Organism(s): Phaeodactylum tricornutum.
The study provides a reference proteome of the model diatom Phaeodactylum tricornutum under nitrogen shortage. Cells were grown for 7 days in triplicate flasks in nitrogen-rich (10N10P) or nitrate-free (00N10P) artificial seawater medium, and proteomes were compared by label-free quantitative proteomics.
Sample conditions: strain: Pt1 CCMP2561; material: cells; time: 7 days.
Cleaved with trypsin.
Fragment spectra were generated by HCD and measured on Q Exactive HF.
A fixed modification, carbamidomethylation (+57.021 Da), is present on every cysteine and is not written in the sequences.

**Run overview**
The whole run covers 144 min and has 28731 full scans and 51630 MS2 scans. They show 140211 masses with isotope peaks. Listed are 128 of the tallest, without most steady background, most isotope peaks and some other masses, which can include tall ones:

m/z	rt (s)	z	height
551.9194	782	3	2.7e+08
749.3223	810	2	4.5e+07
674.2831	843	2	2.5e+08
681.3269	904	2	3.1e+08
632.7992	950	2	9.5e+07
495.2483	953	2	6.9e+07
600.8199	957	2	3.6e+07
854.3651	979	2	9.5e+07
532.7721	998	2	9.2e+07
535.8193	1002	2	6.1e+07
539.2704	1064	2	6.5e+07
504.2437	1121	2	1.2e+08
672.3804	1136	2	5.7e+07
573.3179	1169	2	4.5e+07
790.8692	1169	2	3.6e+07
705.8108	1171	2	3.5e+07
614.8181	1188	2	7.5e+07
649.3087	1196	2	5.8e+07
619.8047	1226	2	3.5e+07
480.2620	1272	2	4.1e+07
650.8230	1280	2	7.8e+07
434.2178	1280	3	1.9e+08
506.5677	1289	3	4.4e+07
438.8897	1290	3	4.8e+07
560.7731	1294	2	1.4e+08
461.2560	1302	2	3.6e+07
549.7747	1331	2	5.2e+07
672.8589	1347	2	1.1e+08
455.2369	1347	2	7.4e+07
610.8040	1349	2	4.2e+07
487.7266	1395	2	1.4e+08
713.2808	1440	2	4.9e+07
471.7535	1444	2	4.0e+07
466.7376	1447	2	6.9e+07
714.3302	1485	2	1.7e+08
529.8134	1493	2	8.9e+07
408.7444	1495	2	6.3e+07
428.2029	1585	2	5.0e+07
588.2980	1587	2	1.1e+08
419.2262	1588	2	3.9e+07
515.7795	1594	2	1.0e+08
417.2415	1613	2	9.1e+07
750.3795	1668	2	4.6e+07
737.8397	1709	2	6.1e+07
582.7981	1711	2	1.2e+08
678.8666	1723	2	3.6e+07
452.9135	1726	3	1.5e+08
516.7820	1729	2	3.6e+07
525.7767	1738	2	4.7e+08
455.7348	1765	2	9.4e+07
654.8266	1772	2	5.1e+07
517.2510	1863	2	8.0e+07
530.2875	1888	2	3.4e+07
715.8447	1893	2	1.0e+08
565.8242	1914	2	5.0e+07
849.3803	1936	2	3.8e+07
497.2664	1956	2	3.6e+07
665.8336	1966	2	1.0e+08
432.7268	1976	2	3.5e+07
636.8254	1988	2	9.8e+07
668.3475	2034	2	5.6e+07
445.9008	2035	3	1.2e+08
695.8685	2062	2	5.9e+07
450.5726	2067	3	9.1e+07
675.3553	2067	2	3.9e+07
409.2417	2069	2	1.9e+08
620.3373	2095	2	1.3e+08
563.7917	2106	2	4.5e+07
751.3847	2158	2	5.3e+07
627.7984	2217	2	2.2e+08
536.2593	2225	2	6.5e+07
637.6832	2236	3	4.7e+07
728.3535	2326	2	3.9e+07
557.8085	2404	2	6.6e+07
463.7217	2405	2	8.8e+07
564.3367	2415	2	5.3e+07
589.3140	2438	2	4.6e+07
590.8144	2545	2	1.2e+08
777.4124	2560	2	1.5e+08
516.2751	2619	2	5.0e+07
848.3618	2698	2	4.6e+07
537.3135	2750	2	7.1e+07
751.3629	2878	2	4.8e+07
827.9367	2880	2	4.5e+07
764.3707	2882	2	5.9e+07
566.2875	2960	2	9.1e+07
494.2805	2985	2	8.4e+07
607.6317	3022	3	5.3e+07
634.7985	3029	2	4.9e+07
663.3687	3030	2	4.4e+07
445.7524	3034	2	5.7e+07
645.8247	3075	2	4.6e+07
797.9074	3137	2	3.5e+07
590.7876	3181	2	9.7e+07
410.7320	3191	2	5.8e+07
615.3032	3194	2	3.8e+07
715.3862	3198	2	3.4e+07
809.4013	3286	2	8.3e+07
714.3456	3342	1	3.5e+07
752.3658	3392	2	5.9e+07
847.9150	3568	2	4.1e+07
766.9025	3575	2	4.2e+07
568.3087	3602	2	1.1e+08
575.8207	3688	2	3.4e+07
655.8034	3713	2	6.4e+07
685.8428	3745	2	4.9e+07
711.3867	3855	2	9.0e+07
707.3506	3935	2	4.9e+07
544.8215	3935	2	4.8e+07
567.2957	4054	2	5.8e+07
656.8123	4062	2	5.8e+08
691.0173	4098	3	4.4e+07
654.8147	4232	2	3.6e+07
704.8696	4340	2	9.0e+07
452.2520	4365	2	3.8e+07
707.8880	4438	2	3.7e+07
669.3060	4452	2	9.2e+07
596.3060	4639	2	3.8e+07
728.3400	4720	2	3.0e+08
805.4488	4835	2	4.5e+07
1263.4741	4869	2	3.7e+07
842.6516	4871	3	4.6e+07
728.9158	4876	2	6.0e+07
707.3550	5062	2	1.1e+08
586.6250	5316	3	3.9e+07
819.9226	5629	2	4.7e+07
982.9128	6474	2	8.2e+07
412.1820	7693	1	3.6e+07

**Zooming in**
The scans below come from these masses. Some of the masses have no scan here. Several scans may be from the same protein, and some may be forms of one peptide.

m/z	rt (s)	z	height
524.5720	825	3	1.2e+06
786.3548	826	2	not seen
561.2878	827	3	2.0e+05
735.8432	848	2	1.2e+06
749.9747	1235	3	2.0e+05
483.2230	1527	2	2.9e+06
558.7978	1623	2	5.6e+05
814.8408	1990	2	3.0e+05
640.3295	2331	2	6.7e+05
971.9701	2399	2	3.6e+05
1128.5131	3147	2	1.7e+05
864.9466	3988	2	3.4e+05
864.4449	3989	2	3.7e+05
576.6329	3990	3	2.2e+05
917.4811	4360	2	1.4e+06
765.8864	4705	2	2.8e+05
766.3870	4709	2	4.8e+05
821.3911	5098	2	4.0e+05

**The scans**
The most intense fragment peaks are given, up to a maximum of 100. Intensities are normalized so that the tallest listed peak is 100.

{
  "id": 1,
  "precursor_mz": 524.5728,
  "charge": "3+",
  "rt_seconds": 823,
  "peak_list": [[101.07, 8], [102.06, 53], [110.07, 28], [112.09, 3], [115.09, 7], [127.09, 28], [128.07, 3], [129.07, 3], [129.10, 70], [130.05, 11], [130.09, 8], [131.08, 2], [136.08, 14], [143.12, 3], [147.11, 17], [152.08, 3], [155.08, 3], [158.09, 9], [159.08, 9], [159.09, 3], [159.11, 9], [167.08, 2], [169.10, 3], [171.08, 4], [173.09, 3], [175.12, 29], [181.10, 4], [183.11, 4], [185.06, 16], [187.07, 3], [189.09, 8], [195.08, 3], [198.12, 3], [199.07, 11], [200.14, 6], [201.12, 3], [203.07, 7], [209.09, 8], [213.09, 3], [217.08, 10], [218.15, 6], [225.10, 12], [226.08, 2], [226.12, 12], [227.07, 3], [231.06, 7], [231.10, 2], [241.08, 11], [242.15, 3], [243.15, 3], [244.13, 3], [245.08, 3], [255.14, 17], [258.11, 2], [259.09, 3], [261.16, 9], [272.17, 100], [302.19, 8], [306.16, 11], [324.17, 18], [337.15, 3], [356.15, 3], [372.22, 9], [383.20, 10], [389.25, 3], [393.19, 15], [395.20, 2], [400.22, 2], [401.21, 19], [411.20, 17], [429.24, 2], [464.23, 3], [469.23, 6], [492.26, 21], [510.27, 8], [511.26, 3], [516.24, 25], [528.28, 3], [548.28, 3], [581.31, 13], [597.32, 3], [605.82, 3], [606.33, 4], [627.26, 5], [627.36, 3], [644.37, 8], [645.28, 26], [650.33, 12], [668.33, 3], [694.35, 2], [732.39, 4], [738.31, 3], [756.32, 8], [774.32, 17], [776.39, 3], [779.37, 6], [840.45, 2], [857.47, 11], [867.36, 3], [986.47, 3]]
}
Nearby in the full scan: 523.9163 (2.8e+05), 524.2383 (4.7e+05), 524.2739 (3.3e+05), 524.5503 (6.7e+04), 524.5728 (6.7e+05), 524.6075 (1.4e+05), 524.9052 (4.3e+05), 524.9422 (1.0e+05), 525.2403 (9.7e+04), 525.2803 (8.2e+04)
Candidate peptides: {"SVHSVASEEEDEPR selected as M+1": 0.99}
Peak labels: Imm-E = 102.06 | Imm-H = 110.07 | Imm-R-NH3 = 112.09 | int AS-CO = 131.08 | y1-NH3 = 158.09 | int AS = 159.08 | a2 = 159.11 | b2-H2O = 169.10 | y1 = 175.12 | int SE-CO = 189.09 | int SE-H2O = 199.07 | int SE = 217.08 | int HS = 225.10 | int ED-H2O = 227.07 | int EE-CO = 231.10 | int EE-H2O = 241.08 | int ED = 245.08 | y2-NH3 = 255.14 | int EE = 259.09 | y2 = 272.17 | b3-H2O = 306.16 | b3 = 324.17 | y3-H2O = 383.20 | b4-H2O = 393.19 | int HSVA = 395.20 | y3 = 401.21 | b4 = 411.20 | b5-H2O = 492.26 | b5 = 510.27 | y4 = 516.24 | b6 = 581.31 | y5 = 645.28 | b7-H2O = 650.33 | b7 = 668.33 | y6-H2O = 756.32 | y6 = 774.32 | b8-H2O = 779.37

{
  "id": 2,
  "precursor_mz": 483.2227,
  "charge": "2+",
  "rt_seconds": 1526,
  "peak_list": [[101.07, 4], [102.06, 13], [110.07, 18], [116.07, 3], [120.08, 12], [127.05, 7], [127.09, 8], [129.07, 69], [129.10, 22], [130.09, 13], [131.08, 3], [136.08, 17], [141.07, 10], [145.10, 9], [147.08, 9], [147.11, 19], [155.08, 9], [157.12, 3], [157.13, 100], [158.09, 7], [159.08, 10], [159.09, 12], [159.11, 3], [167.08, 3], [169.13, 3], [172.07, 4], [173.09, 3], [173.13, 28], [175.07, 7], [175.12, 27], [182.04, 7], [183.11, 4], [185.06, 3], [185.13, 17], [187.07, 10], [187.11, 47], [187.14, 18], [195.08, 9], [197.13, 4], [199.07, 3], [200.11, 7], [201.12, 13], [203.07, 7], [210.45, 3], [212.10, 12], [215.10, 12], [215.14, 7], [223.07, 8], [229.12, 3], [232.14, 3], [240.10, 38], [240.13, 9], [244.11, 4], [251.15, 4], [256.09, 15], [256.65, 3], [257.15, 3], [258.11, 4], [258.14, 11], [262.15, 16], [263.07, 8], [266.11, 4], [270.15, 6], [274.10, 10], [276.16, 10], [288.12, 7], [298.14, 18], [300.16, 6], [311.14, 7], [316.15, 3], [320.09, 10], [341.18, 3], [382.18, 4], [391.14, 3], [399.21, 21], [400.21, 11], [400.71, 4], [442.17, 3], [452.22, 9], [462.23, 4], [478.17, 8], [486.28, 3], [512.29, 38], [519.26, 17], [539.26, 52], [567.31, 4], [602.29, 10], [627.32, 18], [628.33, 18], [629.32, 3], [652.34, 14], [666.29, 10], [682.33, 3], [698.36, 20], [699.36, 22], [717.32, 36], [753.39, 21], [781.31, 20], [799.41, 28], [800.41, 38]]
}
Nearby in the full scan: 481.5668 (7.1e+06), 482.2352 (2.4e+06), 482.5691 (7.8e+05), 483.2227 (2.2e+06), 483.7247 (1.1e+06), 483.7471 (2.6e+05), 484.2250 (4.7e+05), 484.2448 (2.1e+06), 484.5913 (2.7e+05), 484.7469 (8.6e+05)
Candidate peptides: {"ALDM(ox)GWEK": 0.99}
Peak labels: Imm-E = 102.06 | y1-H2O = 129.10 | y1-NH3 = 130.09 | y1 = 147.11 | a2 = 157.13 | Imm-W = 159.09 | b2 = 185.13 | y2-H2O = 258.14 | y2 = 276.16 | b3 = 300.16 | y3 = 462.23 | y4 = 519.26 | y5-CH4SO = 602.29 | y5 = 666.29 | y6-CH4SO = 717.32 | y6 = 781.31

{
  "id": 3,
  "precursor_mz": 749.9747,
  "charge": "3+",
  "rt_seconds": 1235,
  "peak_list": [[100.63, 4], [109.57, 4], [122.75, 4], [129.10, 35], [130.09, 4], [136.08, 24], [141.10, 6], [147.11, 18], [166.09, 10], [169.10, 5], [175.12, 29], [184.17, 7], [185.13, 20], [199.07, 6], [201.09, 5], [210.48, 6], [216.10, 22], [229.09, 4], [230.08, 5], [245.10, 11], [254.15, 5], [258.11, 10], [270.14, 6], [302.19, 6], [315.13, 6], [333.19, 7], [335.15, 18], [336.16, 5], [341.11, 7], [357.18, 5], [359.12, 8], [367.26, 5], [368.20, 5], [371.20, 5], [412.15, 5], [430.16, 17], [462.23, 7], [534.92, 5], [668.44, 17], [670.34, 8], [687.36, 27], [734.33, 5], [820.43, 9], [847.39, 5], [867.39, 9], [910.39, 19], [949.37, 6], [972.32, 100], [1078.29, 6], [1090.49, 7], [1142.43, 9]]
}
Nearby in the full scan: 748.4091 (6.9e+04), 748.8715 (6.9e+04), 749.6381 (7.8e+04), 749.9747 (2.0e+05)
Candidate peptides: not identified

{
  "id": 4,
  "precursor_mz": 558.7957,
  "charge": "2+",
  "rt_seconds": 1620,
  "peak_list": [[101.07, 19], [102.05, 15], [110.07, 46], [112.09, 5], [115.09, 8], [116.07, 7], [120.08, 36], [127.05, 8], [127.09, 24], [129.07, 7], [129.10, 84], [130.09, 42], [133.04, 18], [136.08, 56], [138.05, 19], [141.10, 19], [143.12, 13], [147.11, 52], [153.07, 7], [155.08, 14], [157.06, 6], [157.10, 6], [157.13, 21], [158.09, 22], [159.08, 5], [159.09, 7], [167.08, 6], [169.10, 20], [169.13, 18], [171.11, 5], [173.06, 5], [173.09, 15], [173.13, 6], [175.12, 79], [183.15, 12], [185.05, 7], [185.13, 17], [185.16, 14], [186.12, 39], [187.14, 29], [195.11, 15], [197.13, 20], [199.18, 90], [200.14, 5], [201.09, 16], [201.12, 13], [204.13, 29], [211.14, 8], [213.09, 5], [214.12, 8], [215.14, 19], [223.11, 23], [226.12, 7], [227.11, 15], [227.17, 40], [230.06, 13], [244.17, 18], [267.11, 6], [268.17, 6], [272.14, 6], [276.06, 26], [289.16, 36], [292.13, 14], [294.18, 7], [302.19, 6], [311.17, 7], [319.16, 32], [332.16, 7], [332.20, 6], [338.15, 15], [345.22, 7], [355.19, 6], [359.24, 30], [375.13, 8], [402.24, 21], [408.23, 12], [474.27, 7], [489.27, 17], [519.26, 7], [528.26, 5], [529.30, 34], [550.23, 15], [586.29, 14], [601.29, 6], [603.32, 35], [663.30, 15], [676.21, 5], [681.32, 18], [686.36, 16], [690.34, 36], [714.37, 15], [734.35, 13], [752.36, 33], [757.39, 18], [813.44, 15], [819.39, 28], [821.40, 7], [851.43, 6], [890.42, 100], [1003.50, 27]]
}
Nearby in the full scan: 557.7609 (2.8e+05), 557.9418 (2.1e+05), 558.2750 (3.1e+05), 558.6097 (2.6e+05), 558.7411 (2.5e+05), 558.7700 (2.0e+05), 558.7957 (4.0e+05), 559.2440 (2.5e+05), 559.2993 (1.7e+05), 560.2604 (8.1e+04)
Candidate peptides: {"ILAESEDAIR": 0.99}
Peak labels: Imm-E = 102.05 | Imm-R-NH3 = 112.09 | y1-NH3 = 158.09 | y1 = 175.12 | a2 = 199.18 | b2 = 227.17 | y3 = 359.24 | y4 = 474.27 | y6 = 690.34 | y7 = 819.39 | y8 = 890.42 | y9 = 1003.50
Probable second peptide in the scan: EAHETLAVAM(ox)NSIGGR (3+, m/z 557.94): b2 = 201.09 | y3 = 289.16 | b3 = 338.15 | y4 = 402.24 | y5 = 489.27 | y6 = 603.32 | b7 = 752.36 | y8 = 821.40 | b8 = 851.43

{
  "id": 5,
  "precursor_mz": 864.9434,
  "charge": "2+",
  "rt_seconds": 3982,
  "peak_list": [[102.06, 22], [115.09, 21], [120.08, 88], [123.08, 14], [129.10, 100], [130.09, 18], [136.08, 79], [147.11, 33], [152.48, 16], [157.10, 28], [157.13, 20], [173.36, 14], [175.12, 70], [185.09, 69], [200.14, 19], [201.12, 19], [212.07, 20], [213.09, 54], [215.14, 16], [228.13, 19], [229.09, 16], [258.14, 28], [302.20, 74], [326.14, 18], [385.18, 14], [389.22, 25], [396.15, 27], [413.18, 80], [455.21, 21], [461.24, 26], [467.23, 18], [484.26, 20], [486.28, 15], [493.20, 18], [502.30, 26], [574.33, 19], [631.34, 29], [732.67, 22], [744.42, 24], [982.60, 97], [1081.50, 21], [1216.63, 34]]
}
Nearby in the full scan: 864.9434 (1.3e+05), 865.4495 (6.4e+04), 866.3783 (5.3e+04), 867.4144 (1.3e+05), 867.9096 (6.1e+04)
Candidate peptides: {"SPNNVETELIELNQK selected as M+1": 0.99}
Peak labels: Imm-E = 102.06 | y1-H2O = 129.10 | y1-NH3 = 130.09 | y1 = 147.11 | a2 = 157.10 | b2 = 185.09 | y2-NH3 = 258.14 | int PNN = 326.14 | a4 = 385.18 | y3 = 389.22 | b4-NH3 = 396.15 | b4 = 413.18 | y4 = 502.30 | y5 = 631.34 | y6 = 744.42 | y10 = 1216.63

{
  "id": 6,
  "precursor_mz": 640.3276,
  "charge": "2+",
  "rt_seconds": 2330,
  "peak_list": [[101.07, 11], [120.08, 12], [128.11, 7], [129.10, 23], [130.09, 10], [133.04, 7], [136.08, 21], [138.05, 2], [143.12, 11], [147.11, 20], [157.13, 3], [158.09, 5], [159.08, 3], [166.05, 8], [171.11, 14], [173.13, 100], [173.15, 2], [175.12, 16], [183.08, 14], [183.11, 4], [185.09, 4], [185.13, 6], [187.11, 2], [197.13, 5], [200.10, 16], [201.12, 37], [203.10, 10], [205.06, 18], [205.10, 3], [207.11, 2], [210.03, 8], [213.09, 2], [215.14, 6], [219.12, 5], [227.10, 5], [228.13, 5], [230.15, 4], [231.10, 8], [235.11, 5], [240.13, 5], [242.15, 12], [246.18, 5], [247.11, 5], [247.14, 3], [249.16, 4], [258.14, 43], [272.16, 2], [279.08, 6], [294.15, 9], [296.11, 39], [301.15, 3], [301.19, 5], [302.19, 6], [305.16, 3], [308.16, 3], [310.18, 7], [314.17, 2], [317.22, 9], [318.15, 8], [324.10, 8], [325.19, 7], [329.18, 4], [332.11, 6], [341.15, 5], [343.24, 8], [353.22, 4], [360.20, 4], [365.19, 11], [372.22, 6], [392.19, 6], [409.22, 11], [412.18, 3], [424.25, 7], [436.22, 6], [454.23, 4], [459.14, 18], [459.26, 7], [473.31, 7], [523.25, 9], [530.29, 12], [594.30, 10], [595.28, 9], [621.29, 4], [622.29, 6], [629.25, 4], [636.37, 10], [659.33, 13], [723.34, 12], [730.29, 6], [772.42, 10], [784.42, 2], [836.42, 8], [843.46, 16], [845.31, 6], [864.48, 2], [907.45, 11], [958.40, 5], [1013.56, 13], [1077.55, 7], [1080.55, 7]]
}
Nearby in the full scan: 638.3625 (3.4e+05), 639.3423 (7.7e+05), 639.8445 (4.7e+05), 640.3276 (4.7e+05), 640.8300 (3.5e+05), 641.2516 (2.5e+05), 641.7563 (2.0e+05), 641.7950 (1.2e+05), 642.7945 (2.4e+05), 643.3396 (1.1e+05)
Candidate peptides: {"AQTDDIYGVAVK": 0.90}
Peak labels: Imm-Q = 101.07 | y1-H2O = 129.10 | y1-NH3 = 130.09 | Imm-Y = 136.08 | y1 = 147.11 | b2-NH3 = 183.08 | b2 = 200.10 | y2 = 246.18 | b3 = 301.15 | y6-NH3++ = 310.18 | y3 = 317.22 | y5 = 473.31 | y6 = 636.37 | y8 = 864.48 | y10 = 1080.55

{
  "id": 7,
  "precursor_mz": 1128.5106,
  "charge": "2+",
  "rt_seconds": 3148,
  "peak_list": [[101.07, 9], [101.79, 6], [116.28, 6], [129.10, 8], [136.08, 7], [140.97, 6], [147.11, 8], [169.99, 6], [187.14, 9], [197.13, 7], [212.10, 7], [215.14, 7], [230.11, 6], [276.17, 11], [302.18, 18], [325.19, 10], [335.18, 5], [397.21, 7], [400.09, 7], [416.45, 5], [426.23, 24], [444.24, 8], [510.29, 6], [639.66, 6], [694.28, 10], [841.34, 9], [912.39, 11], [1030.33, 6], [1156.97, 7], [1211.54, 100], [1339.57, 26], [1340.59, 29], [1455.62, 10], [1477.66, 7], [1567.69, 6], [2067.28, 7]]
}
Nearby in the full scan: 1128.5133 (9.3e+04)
Candidate peptides: {"LTQTLDEDGAPTTAFCEETR selected as M+1": 0.90}
Peak labels: Imm-Q = 101.07 | a2 = 187.14 | b2-H2O = 197.13 | int TQ-H2O = 212.10 | b2 = 215.14 | int TQ = 230.11 | y2 = 276.17 | b3-H2O = 325.19 | b4-H2O = 426.23 | b4 = 444.24 | y5 = 694.28 | y6 = 841.34 | y7 = 912.39 | y10 = 1211.54 | y12 = 1339.57

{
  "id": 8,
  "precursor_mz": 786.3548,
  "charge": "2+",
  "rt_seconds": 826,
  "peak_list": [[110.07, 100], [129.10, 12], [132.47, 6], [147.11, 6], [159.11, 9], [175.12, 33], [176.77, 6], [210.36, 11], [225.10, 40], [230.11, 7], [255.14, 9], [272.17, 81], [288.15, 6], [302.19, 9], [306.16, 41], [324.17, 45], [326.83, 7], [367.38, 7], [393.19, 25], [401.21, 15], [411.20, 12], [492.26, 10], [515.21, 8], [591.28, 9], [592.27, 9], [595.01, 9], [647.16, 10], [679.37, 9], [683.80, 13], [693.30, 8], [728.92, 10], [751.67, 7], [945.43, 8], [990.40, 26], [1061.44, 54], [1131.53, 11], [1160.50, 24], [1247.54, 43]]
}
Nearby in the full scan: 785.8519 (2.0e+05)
Candidate peptides: {"SVHSVASEEEDEPR selected as M+1": 0.99}
Peak labels: Imm-H = 110.07 | a2 = 159.11 | y1 = 175.12 | int HS = 225.10 | y2-NH3 = 255.14 | y2 = 272.17 | b3-H2O = 306.16 | b3 = 324.17 | b4-H2O = 393.19 | y3 = 401.21 | b4 = 411.20 | b5-H2O = 492.26 | y12-H2O++ = 683.80 | y8 = 990.40 | y9 = 1061.44 | y10 = 1160.50 | y11 = 1247.54

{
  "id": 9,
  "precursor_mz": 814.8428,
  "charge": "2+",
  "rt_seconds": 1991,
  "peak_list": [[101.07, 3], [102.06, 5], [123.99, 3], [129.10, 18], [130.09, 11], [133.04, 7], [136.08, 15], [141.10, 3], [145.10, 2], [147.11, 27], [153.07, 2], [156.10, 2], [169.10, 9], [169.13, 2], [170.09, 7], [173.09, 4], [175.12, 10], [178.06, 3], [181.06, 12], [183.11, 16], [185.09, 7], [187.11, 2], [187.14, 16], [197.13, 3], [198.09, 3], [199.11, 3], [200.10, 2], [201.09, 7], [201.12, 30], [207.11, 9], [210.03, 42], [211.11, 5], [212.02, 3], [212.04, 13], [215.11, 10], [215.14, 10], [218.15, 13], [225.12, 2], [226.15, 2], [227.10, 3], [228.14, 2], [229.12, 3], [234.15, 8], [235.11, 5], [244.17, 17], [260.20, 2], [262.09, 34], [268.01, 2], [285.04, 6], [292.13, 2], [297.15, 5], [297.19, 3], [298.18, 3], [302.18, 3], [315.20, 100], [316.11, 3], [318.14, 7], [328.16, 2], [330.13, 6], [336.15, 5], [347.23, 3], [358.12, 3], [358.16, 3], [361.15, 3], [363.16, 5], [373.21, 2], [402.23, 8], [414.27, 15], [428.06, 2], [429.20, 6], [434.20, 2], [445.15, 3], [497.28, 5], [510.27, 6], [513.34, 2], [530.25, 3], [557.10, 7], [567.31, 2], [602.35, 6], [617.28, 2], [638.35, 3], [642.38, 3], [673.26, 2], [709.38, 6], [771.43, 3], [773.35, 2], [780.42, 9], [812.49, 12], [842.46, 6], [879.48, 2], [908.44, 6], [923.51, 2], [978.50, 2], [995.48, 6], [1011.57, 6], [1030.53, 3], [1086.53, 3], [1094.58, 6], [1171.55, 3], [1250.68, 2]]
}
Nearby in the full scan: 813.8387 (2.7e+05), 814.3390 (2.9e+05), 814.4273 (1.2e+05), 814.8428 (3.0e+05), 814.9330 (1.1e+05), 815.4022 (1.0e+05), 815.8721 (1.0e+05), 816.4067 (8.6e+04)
Candidate peptides: none found

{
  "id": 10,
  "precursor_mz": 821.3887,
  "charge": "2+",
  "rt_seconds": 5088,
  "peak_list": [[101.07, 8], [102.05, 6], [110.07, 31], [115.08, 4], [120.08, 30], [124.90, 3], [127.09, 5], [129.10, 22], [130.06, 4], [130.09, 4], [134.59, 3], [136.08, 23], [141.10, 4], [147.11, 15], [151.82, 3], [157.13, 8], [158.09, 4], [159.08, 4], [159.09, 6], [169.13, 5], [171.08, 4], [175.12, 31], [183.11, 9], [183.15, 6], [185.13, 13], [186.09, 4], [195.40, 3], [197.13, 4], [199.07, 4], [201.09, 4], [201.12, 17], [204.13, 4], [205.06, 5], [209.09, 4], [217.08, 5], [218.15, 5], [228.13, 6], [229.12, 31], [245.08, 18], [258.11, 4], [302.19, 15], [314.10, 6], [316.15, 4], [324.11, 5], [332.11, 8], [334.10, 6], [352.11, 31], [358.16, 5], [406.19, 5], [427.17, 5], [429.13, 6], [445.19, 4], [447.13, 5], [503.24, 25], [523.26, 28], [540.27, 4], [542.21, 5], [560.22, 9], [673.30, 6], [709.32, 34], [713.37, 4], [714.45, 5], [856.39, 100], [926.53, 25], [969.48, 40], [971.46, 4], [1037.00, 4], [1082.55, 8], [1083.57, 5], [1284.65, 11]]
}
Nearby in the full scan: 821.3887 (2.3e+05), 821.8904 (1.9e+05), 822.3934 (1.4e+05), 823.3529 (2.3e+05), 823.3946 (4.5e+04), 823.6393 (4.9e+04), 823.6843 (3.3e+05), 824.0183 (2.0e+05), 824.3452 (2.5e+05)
Candidate peptides: {"LDESDLIFGEGSGFR": 0.99}
Peak labels: Imm-E = 102.05 | Imm-F = 120.08 | y1-NH3 = 158.09 | y1 = 175.12 | int ES-H2O = 199.07 | a2 = 201.12 | int ES = 217.08 | b2 = 229.12 | int DE = 245.08 | int DES-H2O = 314.10 | int SDL = 316.15 | int DES = 332.11 | b3 = 358.16 | b4 = 445.19 | int DESD = 447.13 | y5 = 523.26 | b5-H2O = 542.21 | b5 = 560.22 | b6 = 673.30 | y7 = 709.32 | y8 = 856.39 | y9 = 969.48 | y10 = 1082.55

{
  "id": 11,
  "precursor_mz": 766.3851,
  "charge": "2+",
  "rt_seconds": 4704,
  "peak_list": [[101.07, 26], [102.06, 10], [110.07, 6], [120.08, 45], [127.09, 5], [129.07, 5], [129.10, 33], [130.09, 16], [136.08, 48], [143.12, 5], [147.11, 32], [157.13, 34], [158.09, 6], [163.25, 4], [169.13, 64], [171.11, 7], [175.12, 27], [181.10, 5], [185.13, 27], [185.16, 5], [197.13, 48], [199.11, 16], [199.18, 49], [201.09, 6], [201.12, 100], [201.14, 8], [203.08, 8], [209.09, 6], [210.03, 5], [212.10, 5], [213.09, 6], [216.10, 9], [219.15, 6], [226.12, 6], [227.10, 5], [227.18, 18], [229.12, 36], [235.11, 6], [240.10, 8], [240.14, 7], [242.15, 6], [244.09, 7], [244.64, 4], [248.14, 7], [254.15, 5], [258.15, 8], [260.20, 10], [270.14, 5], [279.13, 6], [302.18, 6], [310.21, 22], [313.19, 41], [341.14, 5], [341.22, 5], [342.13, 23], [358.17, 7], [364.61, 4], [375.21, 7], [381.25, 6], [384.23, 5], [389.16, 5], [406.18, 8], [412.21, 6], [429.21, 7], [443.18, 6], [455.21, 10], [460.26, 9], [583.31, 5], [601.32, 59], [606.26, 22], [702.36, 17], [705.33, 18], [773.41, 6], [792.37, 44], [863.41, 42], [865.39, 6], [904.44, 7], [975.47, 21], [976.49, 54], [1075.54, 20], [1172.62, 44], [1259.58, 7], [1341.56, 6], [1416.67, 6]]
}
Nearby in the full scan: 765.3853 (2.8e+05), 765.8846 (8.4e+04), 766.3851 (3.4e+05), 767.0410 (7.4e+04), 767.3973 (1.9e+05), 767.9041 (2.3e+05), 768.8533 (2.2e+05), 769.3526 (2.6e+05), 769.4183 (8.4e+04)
Candidate peptides: {"DLEPVLASVAEACR selected as M+2": 0.99}
Peak labels: Imm-E = 102.06 | y1-NH3 = 158.09 | y1 = 175.12 | a2 = 201.12 | b2 = 229.12 | int ASV = 258.15 | int PVL = 310.21 | int PVLA = 381.25 | y3-NH3 = 389.16 | y3 = 406.18 | b4 = 455.21 | y5 = 606.26 | y6 = 705.33 | y7 = 792.37 | y8 = 863.41 | y9 = 976.49 | y10 = 1075.54 | y11 = 1172.62

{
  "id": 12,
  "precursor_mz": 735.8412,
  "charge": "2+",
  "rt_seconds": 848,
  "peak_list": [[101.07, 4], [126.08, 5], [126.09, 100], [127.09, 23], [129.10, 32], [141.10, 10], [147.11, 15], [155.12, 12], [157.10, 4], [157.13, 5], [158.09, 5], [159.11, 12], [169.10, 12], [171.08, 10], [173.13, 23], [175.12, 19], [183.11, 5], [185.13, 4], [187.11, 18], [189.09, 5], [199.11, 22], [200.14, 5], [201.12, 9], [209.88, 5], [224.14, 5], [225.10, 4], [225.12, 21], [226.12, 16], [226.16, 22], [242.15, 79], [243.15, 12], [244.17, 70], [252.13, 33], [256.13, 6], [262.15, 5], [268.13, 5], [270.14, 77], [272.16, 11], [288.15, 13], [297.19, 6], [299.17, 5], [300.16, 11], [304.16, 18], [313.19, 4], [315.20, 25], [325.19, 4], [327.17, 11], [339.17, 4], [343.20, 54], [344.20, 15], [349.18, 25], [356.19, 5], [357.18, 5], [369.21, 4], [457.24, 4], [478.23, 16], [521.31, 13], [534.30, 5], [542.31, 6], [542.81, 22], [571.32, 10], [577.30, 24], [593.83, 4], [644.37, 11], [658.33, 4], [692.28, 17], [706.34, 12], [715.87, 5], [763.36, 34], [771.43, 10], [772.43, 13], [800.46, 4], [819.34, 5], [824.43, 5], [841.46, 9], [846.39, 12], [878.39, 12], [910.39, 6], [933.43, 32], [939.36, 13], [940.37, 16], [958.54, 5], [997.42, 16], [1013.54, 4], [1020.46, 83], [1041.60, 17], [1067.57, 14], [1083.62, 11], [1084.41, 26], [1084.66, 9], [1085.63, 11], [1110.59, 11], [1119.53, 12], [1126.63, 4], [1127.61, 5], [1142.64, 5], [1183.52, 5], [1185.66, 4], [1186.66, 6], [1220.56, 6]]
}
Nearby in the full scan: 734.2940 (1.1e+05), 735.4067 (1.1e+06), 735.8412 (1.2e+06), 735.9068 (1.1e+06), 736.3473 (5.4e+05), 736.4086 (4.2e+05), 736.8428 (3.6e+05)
Candidate peptides: {"VSTVSSM(ox)GEVESSR": 0.99}
Peak labels: y1-NH3 = 158.09 | a2 = 159.11 | b2-H2O = 169.10 | y1 = 175.12 | b2 = 187.11 | y2 = 262.15 | b3-H2O = 270.14 | b3 = 288.15 | y3 = 349.18 | b4-H2O = 369.21 | y4 = 478.23 | y5 = 577.30 | y6 = 706.34 | y7 = 763.36 | y8-CH4SO = 846.39 | y8 = 910.39 | y9-CH4SO = 933.43 | y9 = 997.42 | y10-CH4SO = 1020.46 | y11-CH4SO = 1119.53 | y11 = 1183.52

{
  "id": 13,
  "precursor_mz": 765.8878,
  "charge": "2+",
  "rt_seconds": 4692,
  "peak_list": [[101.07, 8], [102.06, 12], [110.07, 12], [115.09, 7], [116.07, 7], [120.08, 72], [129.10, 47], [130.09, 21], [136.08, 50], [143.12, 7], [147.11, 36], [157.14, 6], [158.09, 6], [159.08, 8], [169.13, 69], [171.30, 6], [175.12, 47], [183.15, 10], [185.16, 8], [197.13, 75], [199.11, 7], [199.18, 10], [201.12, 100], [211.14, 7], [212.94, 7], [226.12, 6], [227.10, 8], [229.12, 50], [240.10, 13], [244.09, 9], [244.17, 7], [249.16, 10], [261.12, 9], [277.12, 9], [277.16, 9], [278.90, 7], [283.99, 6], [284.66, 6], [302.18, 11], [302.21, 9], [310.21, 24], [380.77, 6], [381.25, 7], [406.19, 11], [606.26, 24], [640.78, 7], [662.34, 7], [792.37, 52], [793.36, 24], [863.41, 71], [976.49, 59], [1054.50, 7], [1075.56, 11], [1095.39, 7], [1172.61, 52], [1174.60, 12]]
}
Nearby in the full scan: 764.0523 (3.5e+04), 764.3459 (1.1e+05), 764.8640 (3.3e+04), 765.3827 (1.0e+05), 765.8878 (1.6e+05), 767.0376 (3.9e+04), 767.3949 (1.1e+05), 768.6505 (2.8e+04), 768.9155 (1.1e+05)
Candidate peptides: {"DLEPVLASVAEACR selected as M+1": 0.99}
Peak labels: Imm-E = 102.06 | y1-NH3 = 158.09 | int AS = 159.08 | int PV-CO = 169.13 | y1 = 175.12 | int PV = 197.13 | int EP-CO = 199.11 | a2 = 201.12 | int EP = 227.10 | b2 = 229.12 | int PVL = 310.21 | int PVLA = 381.25 | y3 = 406.19 | y5 = 606.26 | y7 = 792.37 | y8 = 863.41 | y9 = 976.49 | y10 = 1075.56 | y11 = 1172.61

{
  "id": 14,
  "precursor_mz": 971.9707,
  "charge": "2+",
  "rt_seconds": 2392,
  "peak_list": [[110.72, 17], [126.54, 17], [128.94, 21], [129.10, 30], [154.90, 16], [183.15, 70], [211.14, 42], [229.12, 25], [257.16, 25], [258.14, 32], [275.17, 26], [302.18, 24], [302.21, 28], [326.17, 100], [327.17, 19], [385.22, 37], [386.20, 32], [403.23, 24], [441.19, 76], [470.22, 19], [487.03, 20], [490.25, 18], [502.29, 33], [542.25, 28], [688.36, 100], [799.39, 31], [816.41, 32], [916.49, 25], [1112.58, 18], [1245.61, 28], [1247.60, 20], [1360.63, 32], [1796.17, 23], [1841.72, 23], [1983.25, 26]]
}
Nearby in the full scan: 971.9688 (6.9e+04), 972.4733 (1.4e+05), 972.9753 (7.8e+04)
Candidate peptides: {"IDGSPLDDTNVQGEVQQK": 0.99}
Peak labels: y1-H2O = 129.10 | b2 = 229.12 | y2-H2O = 257.16 | a3 = 258.14 | y2 = 275.17 | int PLD = 326.17 | y3-H2O = 385.22 | y3-NH3 = 386.20 | y3 = 403.23 | int PLDD = 441.19 | b5 = 470.22 | y4 = 502.29 | y6 = 688.36 | y7-NH3 = 799.39 | y7 = 816.41 | y10-H2O = 1112.58 | y11 = 1245.61 | y12 = 1360.63

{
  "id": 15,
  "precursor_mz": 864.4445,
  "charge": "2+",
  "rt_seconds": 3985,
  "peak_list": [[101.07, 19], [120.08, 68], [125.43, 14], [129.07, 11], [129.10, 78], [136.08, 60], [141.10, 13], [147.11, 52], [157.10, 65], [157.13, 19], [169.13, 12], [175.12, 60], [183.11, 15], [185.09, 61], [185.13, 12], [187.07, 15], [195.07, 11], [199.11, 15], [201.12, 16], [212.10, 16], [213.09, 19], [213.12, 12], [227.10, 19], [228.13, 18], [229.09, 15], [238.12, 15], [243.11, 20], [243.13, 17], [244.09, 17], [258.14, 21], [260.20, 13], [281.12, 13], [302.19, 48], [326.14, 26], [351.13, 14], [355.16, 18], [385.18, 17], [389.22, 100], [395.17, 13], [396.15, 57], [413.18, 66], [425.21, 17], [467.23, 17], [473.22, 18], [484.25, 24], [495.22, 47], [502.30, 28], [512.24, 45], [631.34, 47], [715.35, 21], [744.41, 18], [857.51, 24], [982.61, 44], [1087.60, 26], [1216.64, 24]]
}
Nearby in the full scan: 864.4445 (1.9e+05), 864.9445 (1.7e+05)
Candidate peptides: {"SPNNVETELIELNQK": 0.99}
Peak labels: Imm-Q = 101.07 | y1-H2O = 129.10 | y1 = 147.11 | a2 = 157.10 | b2 = 185.09 | int PN = 212.10 | int LN = 228.13 | int NN = 229.09 | int NQ = 243.11 | int EL = 243.13 | y2-NH3 = 258.14 | b3-H2O = 281.12 | int PNN = 326.14 | y3 = 389.22 | b4-H2O = 395.17 | b4-NH3 = 396.15 | b4 = 413.18 | int ETEL = 473.22 | a5 = 484.25 | b5-NH3 = 495.22 | y4 = 502.30 | b5 = 512.24 | y5 = 631.34 | y7 = 857.51 | y9 = 1087.60 | y10 = 1216.64

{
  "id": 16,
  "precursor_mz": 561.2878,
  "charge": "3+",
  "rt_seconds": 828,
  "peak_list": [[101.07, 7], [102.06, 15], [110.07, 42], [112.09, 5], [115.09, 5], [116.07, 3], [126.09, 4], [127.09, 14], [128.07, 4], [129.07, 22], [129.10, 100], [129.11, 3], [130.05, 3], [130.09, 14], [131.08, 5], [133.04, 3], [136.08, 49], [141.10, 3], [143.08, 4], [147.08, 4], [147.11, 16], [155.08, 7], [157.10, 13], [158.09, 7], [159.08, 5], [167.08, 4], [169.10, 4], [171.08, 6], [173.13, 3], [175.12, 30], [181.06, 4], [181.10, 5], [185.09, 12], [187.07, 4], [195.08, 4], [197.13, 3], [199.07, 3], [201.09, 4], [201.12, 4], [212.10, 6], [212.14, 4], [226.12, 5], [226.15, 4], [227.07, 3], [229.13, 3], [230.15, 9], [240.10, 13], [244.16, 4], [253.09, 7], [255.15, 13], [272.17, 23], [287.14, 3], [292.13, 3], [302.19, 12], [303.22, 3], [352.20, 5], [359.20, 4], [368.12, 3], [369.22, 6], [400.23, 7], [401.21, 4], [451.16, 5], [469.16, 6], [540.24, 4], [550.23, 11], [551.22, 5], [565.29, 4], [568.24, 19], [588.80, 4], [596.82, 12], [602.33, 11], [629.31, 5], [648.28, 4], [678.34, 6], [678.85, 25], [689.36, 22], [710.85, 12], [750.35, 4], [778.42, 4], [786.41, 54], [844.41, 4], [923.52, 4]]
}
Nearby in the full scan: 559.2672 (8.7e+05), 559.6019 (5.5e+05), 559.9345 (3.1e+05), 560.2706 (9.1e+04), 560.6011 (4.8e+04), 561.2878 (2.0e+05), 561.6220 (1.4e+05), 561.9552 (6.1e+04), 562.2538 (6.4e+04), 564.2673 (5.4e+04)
Candidate peptides: {"HDDTVVTKPSSGVSPR": 0.99}
Peak labels: Imm-H = 110.07 | Imm-R-NH3 = 112.09 | Imm-R = 129.11 | y1-NH3 = 158.09 | y1 = 175.12 | b2 = 253.09 | y2-NH3 = 255.15 | y2 = 272.17 | y3 = 359.20 | b3 = 368.12 | b4-H2O = 451.16 | b4 = 469.16 | b5-H2O = 550.23 | b5 = 568.24 | y6 = 602.33 | y7 = 689.36 | b7-H2O = 750.35 | y8 = 786.41

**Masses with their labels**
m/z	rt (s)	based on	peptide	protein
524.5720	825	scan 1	SVHSVASEEEDEPR selected as M+1	FBPC1
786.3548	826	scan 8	SVHSVASEEEDEPR selected as M+1	FBPC1
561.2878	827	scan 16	HDDTVVTKPSSGVSPR	Uncharacterized protein (B7FVC8)
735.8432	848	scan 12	VSTVSSM(ox)GEVESSR	Uncharacterized protein (B7FVC8)
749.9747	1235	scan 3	no label	-
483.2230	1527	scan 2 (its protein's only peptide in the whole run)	ALDM(ox)GWEK	40S ribosomal protein S29 (A0A8J9SFN8) (rests on one peptide)
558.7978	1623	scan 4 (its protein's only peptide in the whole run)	ILAESEDAIR	Aspartate kinase (A0A172E6T9) (rests on one peptide)
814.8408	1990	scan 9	no label	-
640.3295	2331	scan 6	AQTDDIYGVAVK	FBPC1
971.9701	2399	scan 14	IDGSPLDDTNVQGEVQQK	FBPC1
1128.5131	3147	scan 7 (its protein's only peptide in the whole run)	LTQTLDEDGAPTTAFCEETR selected as M+1	Calcium/calmodulin-dependent protein kinase II association-domain domain-containing protein (A0A8J9X0W7) (rests on one peptide)
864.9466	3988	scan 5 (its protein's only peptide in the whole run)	SPNNVETELIELNQK selected as M+1	Calcium/calmodulin-dependent protein kinase II association-domain domain-containing protein (A0A8J9X0W7) (rests on one peptide)
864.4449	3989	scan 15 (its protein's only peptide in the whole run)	SPNNVETELIELNQK	Calcium/calmodulin-dependent protein kinase II association-domain domain-containing protein (A0A8J9X0W7) (rests on one peptide)
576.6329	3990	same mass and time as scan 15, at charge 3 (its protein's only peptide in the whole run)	SPNNVETELIELNQK	Calcium/calmodulin-dependent protein kinase II association-domain domain-containing protein (A0A8J9X0W7) (rests on one peptide)
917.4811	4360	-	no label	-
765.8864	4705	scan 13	DLEPVLASVAEACR selected as M+1	FBPC1
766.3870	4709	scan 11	DLEPVLASVAEACR selected as M+2	FBPC1
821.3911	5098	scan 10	LDESDLIFGEGSGFR	Acyl-coenzyme A dehydrogenase (B7FPZ6)

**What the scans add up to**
- Scans 1, 6, 8, 11, 13 and 14: 4 peptides of Fructose-1,6-bisphosphatase, cytosolic (FBPC1, B7FPX3). These scans cover residues 91-104, 113-142 and 161-174 of its 427 residues.
- Scans 5, 7 and 15: 2 peptides of Calcium/calmodulin-dependent protein kinase II association-domain domain-containing protein (PTTT1_LOCUS13650, A0A8J9X0W7). These scans cover residues 2-16 and 92-111 of its 130 residues.
- Scans 12 and 16: 2 peptides of Uncharacterized protein (PHATRDRAFT_45033, B7FVC8). These scans cover residues 133-148 and 422-435 of its 865 residues.